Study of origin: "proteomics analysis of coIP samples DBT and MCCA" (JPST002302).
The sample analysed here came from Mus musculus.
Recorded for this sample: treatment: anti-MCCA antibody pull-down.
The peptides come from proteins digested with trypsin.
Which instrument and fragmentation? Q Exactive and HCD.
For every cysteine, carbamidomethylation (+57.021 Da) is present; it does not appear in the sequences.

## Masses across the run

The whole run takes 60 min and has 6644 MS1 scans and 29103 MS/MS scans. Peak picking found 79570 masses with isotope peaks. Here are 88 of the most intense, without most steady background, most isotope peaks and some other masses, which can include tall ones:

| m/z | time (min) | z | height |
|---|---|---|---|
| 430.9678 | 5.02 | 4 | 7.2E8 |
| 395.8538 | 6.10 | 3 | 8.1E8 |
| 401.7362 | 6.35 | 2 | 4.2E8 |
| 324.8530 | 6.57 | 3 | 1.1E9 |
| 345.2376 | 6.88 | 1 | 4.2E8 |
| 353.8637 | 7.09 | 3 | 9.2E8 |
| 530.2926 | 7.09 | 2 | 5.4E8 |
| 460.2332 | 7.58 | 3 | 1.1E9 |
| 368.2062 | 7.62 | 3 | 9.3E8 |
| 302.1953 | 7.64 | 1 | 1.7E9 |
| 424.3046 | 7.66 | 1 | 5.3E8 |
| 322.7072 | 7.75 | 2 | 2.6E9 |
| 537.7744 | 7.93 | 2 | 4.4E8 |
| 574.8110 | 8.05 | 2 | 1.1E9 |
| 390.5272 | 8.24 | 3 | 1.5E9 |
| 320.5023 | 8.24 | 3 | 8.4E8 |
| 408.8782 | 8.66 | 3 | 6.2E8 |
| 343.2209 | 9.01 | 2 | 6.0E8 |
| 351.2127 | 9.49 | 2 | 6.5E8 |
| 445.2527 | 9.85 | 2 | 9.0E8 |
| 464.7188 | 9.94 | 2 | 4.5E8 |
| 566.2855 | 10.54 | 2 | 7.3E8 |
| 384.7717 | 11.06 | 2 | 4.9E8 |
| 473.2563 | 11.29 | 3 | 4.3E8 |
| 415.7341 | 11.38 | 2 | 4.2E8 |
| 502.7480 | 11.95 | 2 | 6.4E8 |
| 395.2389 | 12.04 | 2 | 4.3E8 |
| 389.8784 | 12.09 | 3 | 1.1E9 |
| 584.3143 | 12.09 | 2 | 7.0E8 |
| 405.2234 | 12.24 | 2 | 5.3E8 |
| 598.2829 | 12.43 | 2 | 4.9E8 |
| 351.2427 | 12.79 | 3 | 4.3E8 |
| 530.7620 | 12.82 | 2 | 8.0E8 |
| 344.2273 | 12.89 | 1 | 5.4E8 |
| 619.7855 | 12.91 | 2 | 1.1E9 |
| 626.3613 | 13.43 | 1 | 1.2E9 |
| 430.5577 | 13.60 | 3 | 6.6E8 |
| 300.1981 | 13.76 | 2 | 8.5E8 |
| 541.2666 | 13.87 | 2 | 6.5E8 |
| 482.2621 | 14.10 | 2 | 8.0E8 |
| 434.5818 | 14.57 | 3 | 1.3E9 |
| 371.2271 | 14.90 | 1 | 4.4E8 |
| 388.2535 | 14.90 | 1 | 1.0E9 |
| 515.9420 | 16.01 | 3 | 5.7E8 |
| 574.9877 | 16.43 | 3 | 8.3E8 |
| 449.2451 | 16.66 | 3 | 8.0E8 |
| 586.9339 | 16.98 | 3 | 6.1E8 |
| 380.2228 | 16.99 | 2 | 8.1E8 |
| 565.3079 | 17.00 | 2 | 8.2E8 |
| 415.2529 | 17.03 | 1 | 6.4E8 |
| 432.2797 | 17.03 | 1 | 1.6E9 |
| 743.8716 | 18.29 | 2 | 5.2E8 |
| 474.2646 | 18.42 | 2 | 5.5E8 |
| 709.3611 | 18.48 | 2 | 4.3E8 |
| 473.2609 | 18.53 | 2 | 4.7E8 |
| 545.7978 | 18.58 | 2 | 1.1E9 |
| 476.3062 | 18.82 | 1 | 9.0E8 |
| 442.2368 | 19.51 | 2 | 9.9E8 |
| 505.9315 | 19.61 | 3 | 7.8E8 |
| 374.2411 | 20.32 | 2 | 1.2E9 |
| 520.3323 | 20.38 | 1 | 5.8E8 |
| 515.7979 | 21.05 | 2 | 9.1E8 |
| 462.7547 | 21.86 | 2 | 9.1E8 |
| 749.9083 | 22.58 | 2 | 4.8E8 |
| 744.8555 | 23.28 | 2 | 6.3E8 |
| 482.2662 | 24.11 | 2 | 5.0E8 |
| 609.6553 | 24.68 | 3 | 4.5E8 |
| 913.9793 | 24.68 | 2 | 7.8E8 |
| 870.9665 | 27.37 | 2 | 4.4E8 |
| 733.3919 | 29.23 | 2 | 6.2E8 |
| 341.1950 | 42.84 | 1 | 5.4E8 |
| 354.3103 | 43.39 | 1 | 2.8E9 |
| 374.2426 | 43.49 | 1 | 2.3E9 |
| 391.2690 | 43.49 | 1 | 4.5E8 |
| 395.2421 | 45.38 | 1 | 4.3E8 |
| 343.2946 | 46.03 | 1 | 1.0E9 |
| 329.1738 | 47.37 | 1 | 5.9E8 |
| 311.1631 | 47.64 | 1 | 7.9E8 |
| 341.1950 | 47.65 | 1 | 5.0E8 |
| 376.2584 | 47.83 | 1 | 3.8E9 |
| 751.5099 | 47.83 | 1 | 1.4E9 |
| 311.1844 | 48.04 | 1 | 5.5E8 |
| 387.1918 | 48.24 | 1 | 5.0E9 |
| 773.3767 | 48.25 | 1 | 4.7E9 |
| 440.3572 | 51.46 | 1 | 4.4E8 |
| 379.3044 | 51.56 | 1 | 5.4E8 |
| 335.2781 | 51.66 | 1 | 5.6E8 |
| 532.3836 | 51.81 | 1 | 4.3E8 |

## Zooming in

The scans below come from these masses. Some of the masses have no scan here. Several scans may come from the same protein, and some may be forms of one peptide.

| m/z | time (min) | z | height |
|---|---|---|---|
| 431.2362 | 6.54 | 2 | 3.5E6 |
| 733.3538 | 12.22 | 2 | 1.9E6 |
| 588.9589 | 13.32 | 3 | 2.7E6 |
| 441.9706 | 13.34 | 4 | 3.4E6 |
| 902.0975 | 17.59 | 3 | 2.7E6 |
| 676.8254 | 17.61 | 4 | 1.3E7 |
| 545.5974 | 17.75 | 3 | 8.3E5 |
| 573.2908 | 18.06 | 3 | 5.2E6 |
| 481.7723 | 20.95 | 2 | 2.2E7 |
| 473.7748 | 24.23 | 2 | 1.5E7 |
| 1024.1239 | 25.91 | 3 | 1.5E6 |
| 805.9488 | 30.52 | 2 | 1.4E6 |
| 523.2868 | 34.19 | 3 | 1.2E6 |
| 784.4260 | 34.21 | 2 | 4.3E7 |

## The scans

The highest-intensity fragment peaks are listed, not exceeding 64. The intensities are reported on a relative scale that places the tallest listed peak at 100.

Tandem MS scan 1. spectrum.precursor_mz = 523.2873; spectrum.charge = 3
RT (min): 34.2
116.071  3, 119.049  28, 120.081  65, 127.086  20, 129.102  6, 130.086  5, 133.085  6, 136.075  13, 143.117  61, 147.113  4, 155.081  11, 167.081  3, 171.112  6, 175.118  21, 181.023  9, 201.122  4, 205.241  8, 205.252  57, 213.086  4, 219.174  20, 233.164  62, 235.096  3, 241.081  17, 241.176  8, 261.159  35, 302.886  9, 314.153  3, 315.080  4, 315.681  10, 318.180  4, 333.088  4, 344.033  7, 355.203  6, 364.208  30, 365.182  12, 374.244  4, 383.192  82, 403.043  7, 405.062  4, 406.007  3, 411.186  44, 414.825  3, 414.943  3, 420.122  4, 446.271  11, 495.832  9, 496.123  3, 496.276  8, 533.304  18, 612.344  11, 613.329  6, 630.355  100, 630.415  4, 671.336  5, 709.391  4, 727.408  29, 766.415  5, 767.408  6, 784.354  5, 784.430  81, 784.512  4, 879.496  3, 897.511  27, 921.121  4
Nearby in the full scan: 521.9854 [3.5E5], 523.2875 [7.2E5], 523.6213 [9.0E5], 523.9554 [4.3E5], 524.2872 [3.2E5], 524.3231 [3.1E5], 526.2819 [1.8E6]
Labelled peaks:
- 175.12: y1
- 446.27: y4
- 533.30: y5
- 630.36: y6
- 315.68: y6^2
- 727.41: y7
- 364.21: y7^2
- 897.51: y9
- 241.08: b2
- 411.19: b4
- 671.34: b6
- 612.34: y6-H2O
- 613.33: y6-NH3
- 709.39: y7-H2O
- 355.20: y7-H2O^2
- 879.50: y9-H2O
- 766.42: b7-H2O
- 213.09: a2
- 383.19: a4
- 784.43: p^2
- 127.09: int. GP-CO
- 143.12: int. GI-CO
- 155.08: int. GP
- 171.11: int. GI
- 233.16: int. IF-CO
- 261.16: int. IF
- 318.18: int. FIG
- 374.24: int. IIF
- 120.08: imm. F
Best candidate: (pyro)-QEGIIFIGPPSSAIR, probability 99%
Source protein: Methylcrotonoyl-CoA carboxylase subunit alpha, mitochondrial (Mccc1, Q99MR8)

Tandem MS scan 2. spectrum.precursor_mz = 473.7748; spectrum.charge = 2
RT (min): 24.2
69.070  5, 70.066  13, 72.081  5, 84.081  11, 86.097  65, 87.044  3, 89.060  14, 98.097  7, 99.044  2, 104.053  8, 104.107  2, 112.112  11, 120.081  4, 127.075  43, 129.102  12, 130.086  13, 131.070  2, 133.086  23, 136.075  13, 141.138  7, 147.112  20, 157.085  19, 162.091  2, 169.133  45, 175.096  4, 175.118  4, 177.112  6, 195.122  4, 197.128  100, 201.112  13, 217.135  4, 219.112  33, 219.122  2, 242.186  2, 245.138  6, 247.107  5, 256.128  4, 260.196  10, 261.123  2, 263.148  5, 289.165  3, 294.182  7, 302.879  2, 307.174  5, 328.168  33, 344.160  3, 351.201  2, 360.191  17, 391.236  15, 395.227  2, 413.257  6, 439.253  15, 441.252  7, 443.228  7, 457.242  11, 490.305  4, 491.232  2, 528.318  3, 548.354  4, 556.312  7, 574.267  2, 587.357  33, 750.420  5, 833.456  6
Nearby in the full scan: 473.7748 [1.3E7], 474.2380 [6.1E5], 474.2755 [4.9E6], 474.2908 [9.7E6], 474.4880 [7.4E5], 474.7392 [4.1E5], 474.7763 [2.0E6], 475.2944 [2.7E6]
Labelled peaks:
- 147.11: y1
- 260.20: y2
- 391.24: y3
- 490.31: y4
- 587.36: y5
- 294.18: y5^2
- 750.42: y6
- 197.13: b2
- 360.19: b3
- 457.24: b4
- 556.31: b5
- 129.10: y1-H2O
- 130.09: y1-NH3
- 242.19: y2-H2O
- 112.11: a1
- 169.13: a2
- 528.32: a5
- 261.12: int. YP
- 328.17: int. PVM
- 441.25: int. PVMI
- 491.23: int. YPVM
- 70.07: imm. P
- 72.08: imm. V
- 84.08: imm. K-NH3
- 86.10: imm. L/I
- 104.05: imm. M
- 136.08: imm. Y
Best candidate: (+26)-IGYPVMIK, probability 75%
Source protein: Methylcrotonoyl-CoA carboxylase subunit alpha, mitochondrial (Mccc1, Q99MR8) (or a close relative), if the peptide is right

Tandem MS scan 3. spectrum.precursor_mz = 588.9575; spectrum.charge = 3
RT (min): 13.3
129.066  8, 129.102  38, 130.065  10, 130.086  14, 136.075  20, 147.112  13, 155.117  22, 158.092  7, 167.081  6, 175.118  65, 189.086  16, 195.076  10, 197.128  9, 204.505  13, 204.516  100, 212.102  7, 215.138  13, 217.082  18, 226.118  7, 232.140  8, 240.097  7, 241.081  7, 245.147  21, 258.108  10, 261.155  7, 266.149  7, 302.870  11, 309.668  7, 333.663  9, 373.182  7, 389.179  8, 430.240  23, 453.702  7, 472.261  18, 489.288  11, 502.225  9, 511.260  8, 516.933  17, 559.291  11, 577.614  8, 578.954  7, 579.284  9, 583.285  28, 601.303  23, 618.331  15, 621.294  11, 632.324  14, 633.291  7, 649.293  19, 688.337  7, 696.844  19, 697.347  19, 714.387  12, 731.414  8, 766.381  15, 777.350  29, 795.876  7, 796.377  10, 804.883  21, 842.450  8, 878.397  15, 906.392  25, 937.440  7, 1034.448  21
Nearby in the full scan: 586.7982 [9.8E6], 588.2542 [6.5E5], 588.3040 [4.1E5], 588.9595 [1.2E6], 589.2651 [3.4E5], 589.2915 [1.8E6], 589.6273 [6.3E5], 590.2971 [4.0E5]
Labelled peaks:
- 175.12: y1
- 489.29: y4
- 245.15: y4^2
- 618.33: y5
- 309.67: y5^2
- 731.41: y6
- 430.24: y7^2
- 632.32: y10^2
- 696.84: y11^2
- 516.93: y12^3
- 217.08: b2
- 373.18: b3
- 502.23: b4
- 649.29: b5
- 777.35: b6
- 389.18: b6^2
- 906.39: b7
- 453.70: b7^2
- 1034.45: b8
- 795.88: b13^2
- 158.09: y1-NH3
- 472.26: y4-NH3
- 601.30: y5-NH3
- 714.39: y6-NH3
- 842.45: y7-NH3
- 688.34: y11-NH3^2
- 766.38: y12-NH3^2
- 189.09: a2
- 621.29: a5
- 878.40: a7
- 583.29: p-NH3^3
- 240.10: int. QE-H2O
- 258.11: int. QE
- 697.35: y11^2 M+1
- 796.38: b13^2 M+1
Best candidate: SEREFQEQLESARR, probability 99%
Source protein: Methylcrotonoyl-CoA carboxylase subunit alpha, mitochondrial (Mccc1, Q99MR8)

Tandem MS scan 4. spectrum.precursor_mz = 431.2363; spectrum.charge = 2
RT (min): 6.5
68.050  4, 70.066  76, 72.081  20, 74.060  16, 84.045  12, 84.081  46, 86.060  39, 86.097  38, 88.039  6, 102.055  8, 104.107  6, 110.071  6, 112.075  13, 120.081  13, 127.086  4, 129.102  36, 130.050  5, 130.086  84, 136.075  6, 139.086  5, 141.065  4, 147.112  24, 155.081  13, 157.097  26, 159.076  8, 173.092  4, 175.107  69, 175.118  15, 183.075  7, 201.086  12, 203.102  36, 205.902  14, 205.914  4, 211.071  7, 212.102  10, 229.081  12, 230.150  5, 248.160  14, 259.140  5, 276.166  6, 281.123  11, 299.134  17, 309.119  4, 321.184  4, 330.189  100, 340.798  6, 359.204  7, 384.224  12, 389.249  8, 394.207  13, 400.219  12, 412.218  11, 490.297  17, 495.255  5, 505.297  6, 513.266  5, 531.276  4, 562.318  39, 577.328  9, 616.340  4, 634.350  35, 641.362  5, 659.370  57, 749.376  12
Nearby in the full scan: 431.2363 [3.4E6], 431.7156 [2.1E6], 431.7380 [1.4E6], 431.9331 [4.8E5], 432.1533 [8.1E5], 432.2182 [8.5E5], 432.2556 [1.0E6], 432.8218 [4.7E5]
Labelled peaks:
- 147.11: y1
- 248.16: y2
- 505.30: y5
- 562.32: y6
- 659.37: y7
- 330.19: y7^2
- 203.10: b2
- 129.10: y1-H2O
- 130.09: y1-NH3
- 230.15: y2-H2O
- 641.36: y7-H2O
- 321.18: y7-H2O^2
- 74.06: a1
- 175.11: a2
- 127.09: int. PG-CO
- 155.08: int. PG
- 212.10: int. PGG
- 299.13: int. PGGS
- 412.22: int. PGGSI
- 513.27: int. PGGSIT
- 70.07: imm. P
- 84.08: imm. K-NH3
- 86.10: imm. L/I
Best candidate: TTPGGSITK, probability 99%
Source protein: Methylcrotonoyl-CoA carboxylase subunit alpha, mitochondrial (Mccc1, Q99MR8)

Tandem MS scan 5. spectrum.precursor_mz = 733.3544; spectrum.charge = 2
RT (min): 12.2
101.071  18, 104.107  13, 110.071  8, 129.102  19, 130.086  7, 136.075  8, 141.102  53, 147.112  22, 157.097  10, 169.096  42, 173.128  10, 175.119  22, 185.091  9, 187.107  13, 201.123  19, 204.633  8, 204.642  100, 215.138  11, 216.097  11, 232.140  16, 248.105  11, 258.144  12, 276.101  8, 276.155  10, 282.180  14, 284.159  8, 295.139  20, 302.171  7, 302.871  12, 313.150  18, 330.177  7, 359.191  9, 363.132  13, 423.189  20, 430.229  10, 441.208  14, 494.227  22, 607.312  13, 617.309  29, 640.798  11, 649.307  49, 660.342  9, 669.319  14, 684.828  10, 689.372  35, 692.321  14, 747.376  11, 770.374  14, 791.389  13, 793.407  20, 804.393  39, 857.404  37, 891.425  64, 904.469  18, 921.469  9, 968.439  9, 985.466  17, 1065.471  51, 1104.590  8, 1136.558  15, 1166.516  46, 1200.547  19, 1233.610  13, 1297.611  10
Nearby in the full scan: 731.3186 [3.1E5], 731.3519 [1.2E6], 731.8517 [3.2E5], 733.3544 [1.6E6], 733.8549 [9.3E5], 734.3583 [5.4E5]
Labelled peaks:
- 147.11: y1
- 276.16: y2
- 423.19: y3
- 494.23: y4
- 607.31: y5
- 770.37: y6
- 857.40: y7
- 985.47: y8
- 1200.55: y10
- 1297.61: y11
- 649.31: y11^2
- 684.83: y12^2
- 169.10: b2
- 129.10: y1-H2O
- 130.09: y1-NH3
- 258.14: y2-H2O
- 359.19: y3-CH4SO
- 430.23: y4-CH4SO
- 793.41: y7-CH4SO
- 921.47: y8-CH4SO
- 968.44: y8-NH3
- 1136.56: y10-CH4SO
- 1233.61: y11-CH4SO
- 617.31: y11-CH4SO^2
- 640.80: y11-NH3^2
- 141.10: a2
- 295.14: int. PSQ-H2O
- 313.15: int. PSQ
- 441.21: int. PSQQ
- 101.07: imm. Q
- 136.08: imm. Y
Best candidate: PAPSQQSYLAM(ox)EK, probability 99%
Source protein: Methylcrotonoyl-CoA carboxylase subunit alpha, mitochondrial (Mccc1, Q99MR8)

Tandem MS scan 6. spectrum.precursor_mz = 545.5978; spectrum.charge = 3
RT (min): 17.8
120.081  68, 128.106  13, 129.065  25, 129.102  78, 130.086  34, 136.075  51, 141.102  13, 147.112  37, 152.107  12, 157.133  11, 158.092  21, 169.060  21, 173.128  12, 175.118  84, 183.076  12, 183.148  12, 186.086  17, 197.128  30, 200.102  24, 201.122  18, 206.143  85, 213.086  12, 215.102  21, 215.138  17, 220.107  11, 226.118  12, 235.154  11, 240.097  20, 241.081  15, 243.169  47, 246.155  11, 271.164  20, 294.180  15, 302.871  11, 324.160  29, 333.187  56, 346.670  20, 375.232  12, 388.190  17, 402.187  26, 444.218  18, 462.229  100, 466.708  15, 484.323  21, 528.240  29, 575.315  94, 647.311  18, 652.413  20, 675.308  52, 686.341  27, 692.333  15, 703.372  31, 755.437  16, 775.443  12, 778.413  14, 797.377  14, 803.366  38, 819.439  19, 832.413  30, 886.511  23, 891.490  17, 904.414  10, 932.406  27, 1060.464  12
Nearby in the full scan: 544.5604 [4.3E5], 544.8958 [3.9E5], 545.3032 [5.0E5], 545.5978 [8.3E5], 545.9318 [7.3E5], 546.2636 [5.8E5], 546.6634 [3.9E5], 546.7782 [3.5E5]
Labelled peaks:
- 175.12: y1
- 246.16: y2
- 333.19: y3
- 462.23: y4
- 575.32: y5
- 703.37: y6
- 832.41: y7
- 200.10: b3^2
- 528.24: b4
- 675.31: b5
- 803.37: b6
- 402.19: b6^2
- 932.41: b7
- 466.71: b7^2
- 1060.46: b8
- 158.09: y1-NH3
- 444.22: y4-H2O
- 686.34: y6-NH3
- 215.10: a2
- 647.31: a5
- 904.41: a7
- 120.08: imm. F
Best candidate: (+26)-SEREFQEQLESAR, probability 80%
Source protein: Methylcrotonoyl-CoA carboxylase subunit alpha, mitochondrial (Mccc1, Q99MR8), if the peptide is right

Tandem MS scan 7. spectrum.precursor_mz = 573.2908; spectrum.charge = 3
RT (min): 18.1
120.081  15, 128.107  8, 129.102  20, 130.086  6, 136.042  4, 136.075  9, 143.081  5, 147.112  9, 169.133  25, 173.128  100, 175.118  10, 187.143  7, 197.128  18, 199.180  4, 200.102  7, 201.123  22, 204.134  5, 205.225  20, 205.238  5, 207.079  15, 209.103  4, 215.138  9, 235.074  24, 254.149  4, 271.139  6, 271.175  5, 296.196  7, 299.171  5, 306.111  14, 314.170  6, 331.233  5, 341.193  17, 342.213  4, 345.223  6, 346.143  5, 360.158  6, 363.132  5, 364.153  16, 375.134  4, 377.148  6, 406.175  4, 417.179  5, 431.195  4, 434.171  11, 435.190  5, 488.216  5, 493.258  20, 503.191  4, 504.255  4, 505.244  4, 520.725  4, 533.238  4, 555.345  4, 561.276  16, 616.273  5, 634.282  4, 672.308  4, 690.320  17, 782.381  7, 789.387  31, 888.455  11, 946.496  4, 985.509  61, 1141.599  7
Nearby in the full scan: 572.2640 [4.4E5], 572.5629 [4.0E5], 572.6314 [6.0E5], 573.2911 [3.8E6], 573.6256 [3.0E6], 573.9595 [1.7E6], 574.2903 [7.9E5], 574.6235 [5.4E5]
Labelled peaks:
- 147.11: y1
- 204.13: y2
- 341.19: y3
- 504.26: y4
- 561.28: y5
- 690.32: y6
- 789.39: y7
- 888.46: y8
- 985.51: y9
- 493.26: y9^2
- 1141.60: y11
- 201.12: b2
- 364.15: b3
- 435.19: b4
- 634.28: b7
- 129.10: y1-H2O
- 130.09: y1-NH3
- 672.31: y6-H2O
- 346.14: b3-H2O
- 417.18: b4-H2O
- 488.22: b5-H2O
- 616.27: b7-H2O
- 173.13: a2
- 143.08: int. AA
- 169.13: int. VP-CO
- 197.13: int. VP
- 200.10: int. AAG
- 207.08: int. M(diox)A-CO
- 235.07: int. M(diox)A
- 254.15: int. GVP
- 271.14: int. AAAG
- 296.20: int. VPV
- 299.17: int. AAGV
- 306.11: int. M(diox)AA
- 377.15: int. M(diox)AAA
- 136.08: imm. Y
Best candidate: SIM(diox)AAAGVPVVEGYHGK, probability 90%
Source protein: Methylcrotonoyl-CoA carboxylase subunit alpha, mitochondrial (Mccc1, Q99MR8)

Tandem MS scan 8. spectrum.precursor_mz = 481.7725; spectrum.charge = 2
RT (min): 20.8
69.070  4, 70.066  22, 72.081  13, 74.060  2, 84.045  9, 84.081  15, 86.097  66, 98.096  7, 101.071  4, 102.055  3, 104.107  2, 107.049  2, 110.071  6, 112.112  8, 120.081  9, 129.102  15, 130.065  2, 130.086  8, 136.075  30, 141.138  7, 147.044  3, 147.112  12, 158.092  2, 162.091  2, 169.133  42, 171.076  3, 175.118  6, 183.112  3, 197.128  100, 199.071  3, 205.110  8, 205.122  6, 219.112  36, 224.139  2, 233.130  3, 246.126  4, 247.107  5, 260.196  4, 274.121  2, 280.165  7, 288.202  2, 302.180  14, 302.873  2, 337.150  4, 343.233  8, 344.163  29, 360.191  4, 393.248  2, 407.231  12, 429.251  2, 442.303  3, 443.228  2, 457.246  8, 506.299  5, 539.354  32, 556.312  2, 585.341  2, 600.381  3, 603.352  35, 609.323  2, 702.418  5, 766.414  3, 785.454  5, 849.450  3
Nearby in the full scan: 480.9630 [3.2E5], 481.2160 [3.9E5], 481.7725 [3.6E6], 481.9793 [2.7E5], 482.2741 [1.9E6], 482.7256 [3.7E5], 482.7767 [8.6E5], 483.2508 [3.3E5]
Labelled peaks:
- 147.11: y1
- 260.20: y2
- 407.23: y3
- 506.30: y4
- 603.35: y5
- 302.18: y5^2
- 766.41: y6
- 197.13: b2
- 360.19: b3
- 457.25: b4
- 556.31: b5
- 129.10: y1-H2O
- 130.09: y1-NH3
- 343.23: y3-CH4SO
- 442.30: y4-CH4SO
- 539.35: y5-CH4SO
- 702.42: y6-CH4SO
- 112.11: a1
- 169.13: a2
- 429.25: a4
- 344.16: int. PVM(ox)
- 70.07: imm. P
- 72.08: imm. V
- 84.08: imm. K-NH3
- 86.10: imm. L/I
- 136.08: imm. Y
Best candidate: (+26)-IGYPVM(ox)IK, probability 80%
Source protein: Methylcrotonoyl-CoA carboxylase subunit alpha, mitochondrial (Mccc1, Q99MR8) (or a close relative), if the peptide is right

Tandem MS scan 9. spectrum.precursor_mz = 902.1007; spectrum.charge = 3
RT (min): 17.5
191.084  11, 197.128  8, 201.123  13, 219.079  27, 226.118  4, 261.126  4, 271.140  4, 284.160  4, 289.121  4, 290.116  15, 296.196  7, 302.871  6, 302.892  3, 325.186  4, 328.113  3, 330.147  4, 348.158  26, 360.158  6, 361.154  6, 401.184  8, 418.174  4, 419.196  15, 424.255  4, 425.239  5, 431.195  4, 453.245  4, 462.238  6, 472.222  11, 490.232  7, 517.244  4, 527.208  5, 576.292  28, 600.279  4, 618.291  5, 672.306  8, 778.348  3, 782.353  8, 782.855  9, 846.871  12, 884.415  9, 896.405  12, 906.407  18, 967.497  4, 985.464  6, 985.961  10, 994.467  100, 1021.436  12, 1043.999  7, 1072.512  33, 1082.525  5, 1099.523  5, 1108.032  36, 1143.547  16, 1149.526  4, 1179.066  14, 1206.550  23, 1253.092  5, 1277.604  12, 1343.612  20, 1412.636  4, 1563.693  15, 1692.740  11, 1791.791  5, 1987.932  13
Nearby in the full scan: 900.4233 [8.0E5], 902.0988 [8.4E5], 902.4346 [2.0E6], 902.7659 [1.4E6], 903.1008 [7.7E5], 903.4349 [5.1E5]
Labelled peaks:
- 576.29: y4
- 778.35: y6
- 906.41: y7
- 1021.44: y8
- 1149.53: y9
- 1206.55: y10
- 1343.61: y11
- 672.31: y11^2
- 1563.69: y13
- 782.35: y13^2
- 1692.74: y14
- 846.87: y14^2
- 1791.79: y15
- 896.41: y15^2
- 1987.93: y17
- 994.47: y17^2
- 1044.00: y18^2
- 1072.51: y19^2
- 1108.03: y20^2
- 1143.55: y21^2
- 1179.07: y22^2
- 201.12: b2
- 348.16: b3
- 419.20: b4
- 490.23: b5
- 618.29: b7
- 985.46: y17-H2O^2
- 985.96: y17-NH3^2
- 1099.52: y20-NH3^2
- 284.16: b3-CH4SO
- 330.15: b3-H2O
- 401.18: b4-H2O
- 472.22: b5-H2O
- 600.28: b7-H2O
- 462.24: a5
- 191.08: int. M(ox)A-CO
- 197.13: int. VP
- 219.08: int. M(ox)A
- 261.13: int. IM(ox)
- 271.14: int. AAAG
- 290.12: int. M(ox)AA
- 296.20: int. VPV
- 325.19: int. AGVP
- 361.15: int. M(ox)AAA
- 425.24: int. PVVE
- 782.86: y13^2 M+1
Best candidate: SIM(ox)AAAGVPVVEGYHGKDQSDQCLR, probability 99%
Source protein: Methylcrotonoyl-CoA carboxylase subunit alpha, mitochondrial (Mccc1, Q99MR8)

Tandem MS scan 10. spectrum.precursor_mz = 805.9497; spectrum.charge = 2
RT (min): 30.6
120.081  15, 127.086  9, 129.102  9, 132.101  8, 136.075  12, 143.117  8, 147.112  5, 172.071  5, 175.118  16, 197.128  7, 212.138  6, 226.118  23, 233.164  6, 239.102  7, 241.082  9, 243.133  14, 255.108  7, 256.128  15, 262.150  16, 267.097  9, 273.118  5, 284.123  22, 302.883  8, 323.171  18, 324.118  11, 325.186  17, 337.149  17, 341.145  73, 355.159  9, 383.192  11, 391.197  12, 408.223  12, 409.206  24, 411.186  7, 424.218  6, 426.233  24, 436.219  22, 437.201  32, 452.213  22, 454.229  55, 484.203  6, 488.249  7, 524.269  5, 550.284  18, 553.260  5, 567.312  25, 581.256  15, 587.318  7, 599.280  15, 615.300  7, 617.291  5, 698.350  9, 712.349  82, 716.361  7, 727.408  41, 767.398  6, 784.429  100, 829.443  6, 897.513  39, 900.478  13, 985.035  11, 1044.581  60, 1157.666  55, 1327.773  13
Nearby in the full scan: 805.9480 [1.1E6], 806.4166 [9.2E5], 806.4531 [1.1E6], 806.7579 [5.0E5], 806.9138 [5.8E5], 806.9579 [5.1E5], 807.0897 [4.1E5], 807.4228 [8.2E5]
Relative to scan 1, this peptide measures about 43.04 Da heavier. Recurring here: scan 1's y1, y7 and y9. Shifted by that mass: scan 1's b2 to 284.12, b4 to 454.23.
Labelled peaks:
- 175.12: y1
- 727.41: y7
- 784.43: y8
- 897.51: y9
- 1044.58: y10
- 1157.67: y11
- 1327.77: y13
- 284.12: b2
- 341.15: b3
- 454.23: b4
- 567.31: b5
- 767.40: y8-NH3
- 267.10: b2-NH3
- 324.12: b3-NH3
- 436.22: b4-H2O
- 437.20: b4-NH3
- 550.28: b5-NH3
- 127.09: a1
- 256.13: a2
- 426.23: a4
- 120.08: imm. F
Best candidate: (+26)-QEGIIFIGPPSSAIR, probability 75%
Source protein: Methylcrotonoyl-CoA carboxylase subunit alpha, mitochondrial (Mccc1, Q99MR8), if the peptide is right

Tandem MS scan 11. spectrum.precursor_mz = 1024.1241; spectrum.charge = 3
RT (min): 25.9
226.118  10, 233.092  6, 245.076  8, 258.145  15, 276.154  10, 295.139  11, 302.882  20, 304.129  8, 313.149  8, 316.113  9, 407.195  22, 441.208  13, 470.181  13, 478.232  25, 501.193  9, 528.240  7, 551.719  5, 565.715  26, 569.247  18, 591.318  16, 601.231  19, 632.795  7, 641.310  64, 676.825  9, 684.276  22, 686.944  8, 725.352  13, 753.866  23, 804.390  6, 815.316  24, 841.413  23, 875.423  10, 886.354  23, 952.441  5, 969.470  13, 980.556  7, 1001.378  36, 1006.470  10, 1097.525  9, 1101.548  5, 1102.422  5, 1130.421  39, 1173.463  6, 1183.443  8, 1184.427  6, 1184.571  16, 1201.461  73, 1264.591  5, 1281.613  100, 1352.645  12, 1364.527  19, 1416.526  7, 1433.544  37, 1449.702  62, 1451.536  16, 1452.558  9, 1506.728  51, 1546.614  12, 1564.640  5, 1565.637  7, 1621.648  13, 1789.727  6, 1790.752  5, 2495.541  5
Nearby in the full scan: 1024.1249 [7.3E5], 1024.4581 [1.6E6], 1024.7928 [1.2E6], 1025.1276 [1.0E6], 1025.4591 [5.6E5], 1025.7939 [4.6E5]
Labelled peaks:
- 276.15: y2
- 407.20: y3
- 478.23: y4
- 591.32: y5
- 841.41: y7
- 969.47: y8
- 1097.53: y9
- 1184.57: y10
- 1281.61: y11
- 641.31: y11^2
- 1352.65: y12
- 676.83: y12^2
- 1449.70: y13
- 725.35: y13^2
- 1506.73: y14
- 753.87: y14^2
- 470.18: b4
- 569.25: b5
- 684.28: b6
- 815.32: b7
- 886.35: b8
- 1001.38: b9
- 501.19: b9^2
- 1130.42: b10
- 565.72: b10^2
- 1201.46: b11
- 601.23: b11^2
- 1364.53: b12
- 1564.64: b14
- 1621.65: b15
- 258.15: y2-H2O
- 952.44: y8-NH3
- 1264.59: y11-NH3
- 632.80: y11-NH3^2
- 1183.44: b11-H2O
- 1184.43: b11-NH3
- 1433.54: b13-H2O
- 1546.61: b14-H2O
- 1102.42: a10
- 1173.46: a11
- 226.12: int. GPA
- 245.08: int. DE
- 295.14: int. PSQ-H2O
- 313.15: int. PSQ
- 316.11: int. ADE
- 441.21: int. PSQQ
- 528.24: int. PSQQS
- 1565.64: b14 M+1
Best candidate: NSMHVDMADEAYSIGPAPSQQSYLAMEK, probability 99%
Source protein: Methylcrotonoyl-CoA carboxylase subunit alpha, mitochondrial (Mccc1, Q99MR8)

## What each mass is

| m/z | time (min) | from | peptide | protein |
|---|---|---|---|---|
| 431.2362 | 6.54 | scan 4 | TTPGGSITK | Mccc1 |
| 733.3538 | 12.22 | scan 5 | PAPSQQSYLAM(ox)EK | Mccc1 |
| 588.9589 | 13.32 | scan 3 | SEREFQEQLESARR | Mccc1 |
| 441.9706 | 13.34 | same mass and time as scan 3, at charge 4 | SEREFQEQLESARR | Mccc1 |
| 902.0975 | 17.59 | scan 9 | SIM(ox)AAAGVPVVEGYHGKDQSDQCLR | Mccc1 |
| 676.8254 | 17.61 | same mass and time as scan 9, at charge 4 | SIM(ox)AAAGVPVVEGYHGKDQSDQCLR | Mccc1 |
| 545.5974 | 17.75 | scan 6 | (+26)-SEREFQEQLESAR (uncertain) | Mccc1, if the peptide is right |
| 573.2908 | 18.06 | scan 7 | SIM(diox)AAAGVPVVEGYHGK | Mccc1 |
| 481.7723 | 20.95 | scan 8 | (+26)-IGYPVM(ox)IK (uncertain) | Mccc1 (or a close relative), if the peptide is right |
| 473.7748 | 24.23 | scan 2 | (+26)-IGYPVMIK (uncertain) | Mccc1 (or a close relative), if the peptide is right |
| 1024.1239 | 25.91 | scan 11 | NSMHVDMADEAYSIGPAPSQQSYLAMEK | Mccc1 |
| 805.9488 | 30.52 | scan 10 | (+26)-QEGIIFIGPPSSAIR (uncertain) | Mccc1, if the peptide is right |
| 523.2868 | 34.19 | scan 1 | (pyro)-QEGIIFIGPPSSAIR | Mccc1 |
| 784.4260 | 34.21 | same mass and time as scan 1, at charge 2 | (pyro)-QEGIIFIGPPSSAIR | Mccc1 |

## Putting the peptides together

- Scans 1, 3, 4, 5, 7, 9 and 11: 7 peptides of Methylcrotonoyl-CoA carboxylase subunit alpha, mitochondrial (Mccc1, Q99MR8). These scans cover residues 39-47, 81-108, 140-154, 164-188 and 216-229 of its 717 residues. Scans 2, 6, 8 and 10 may belong here too.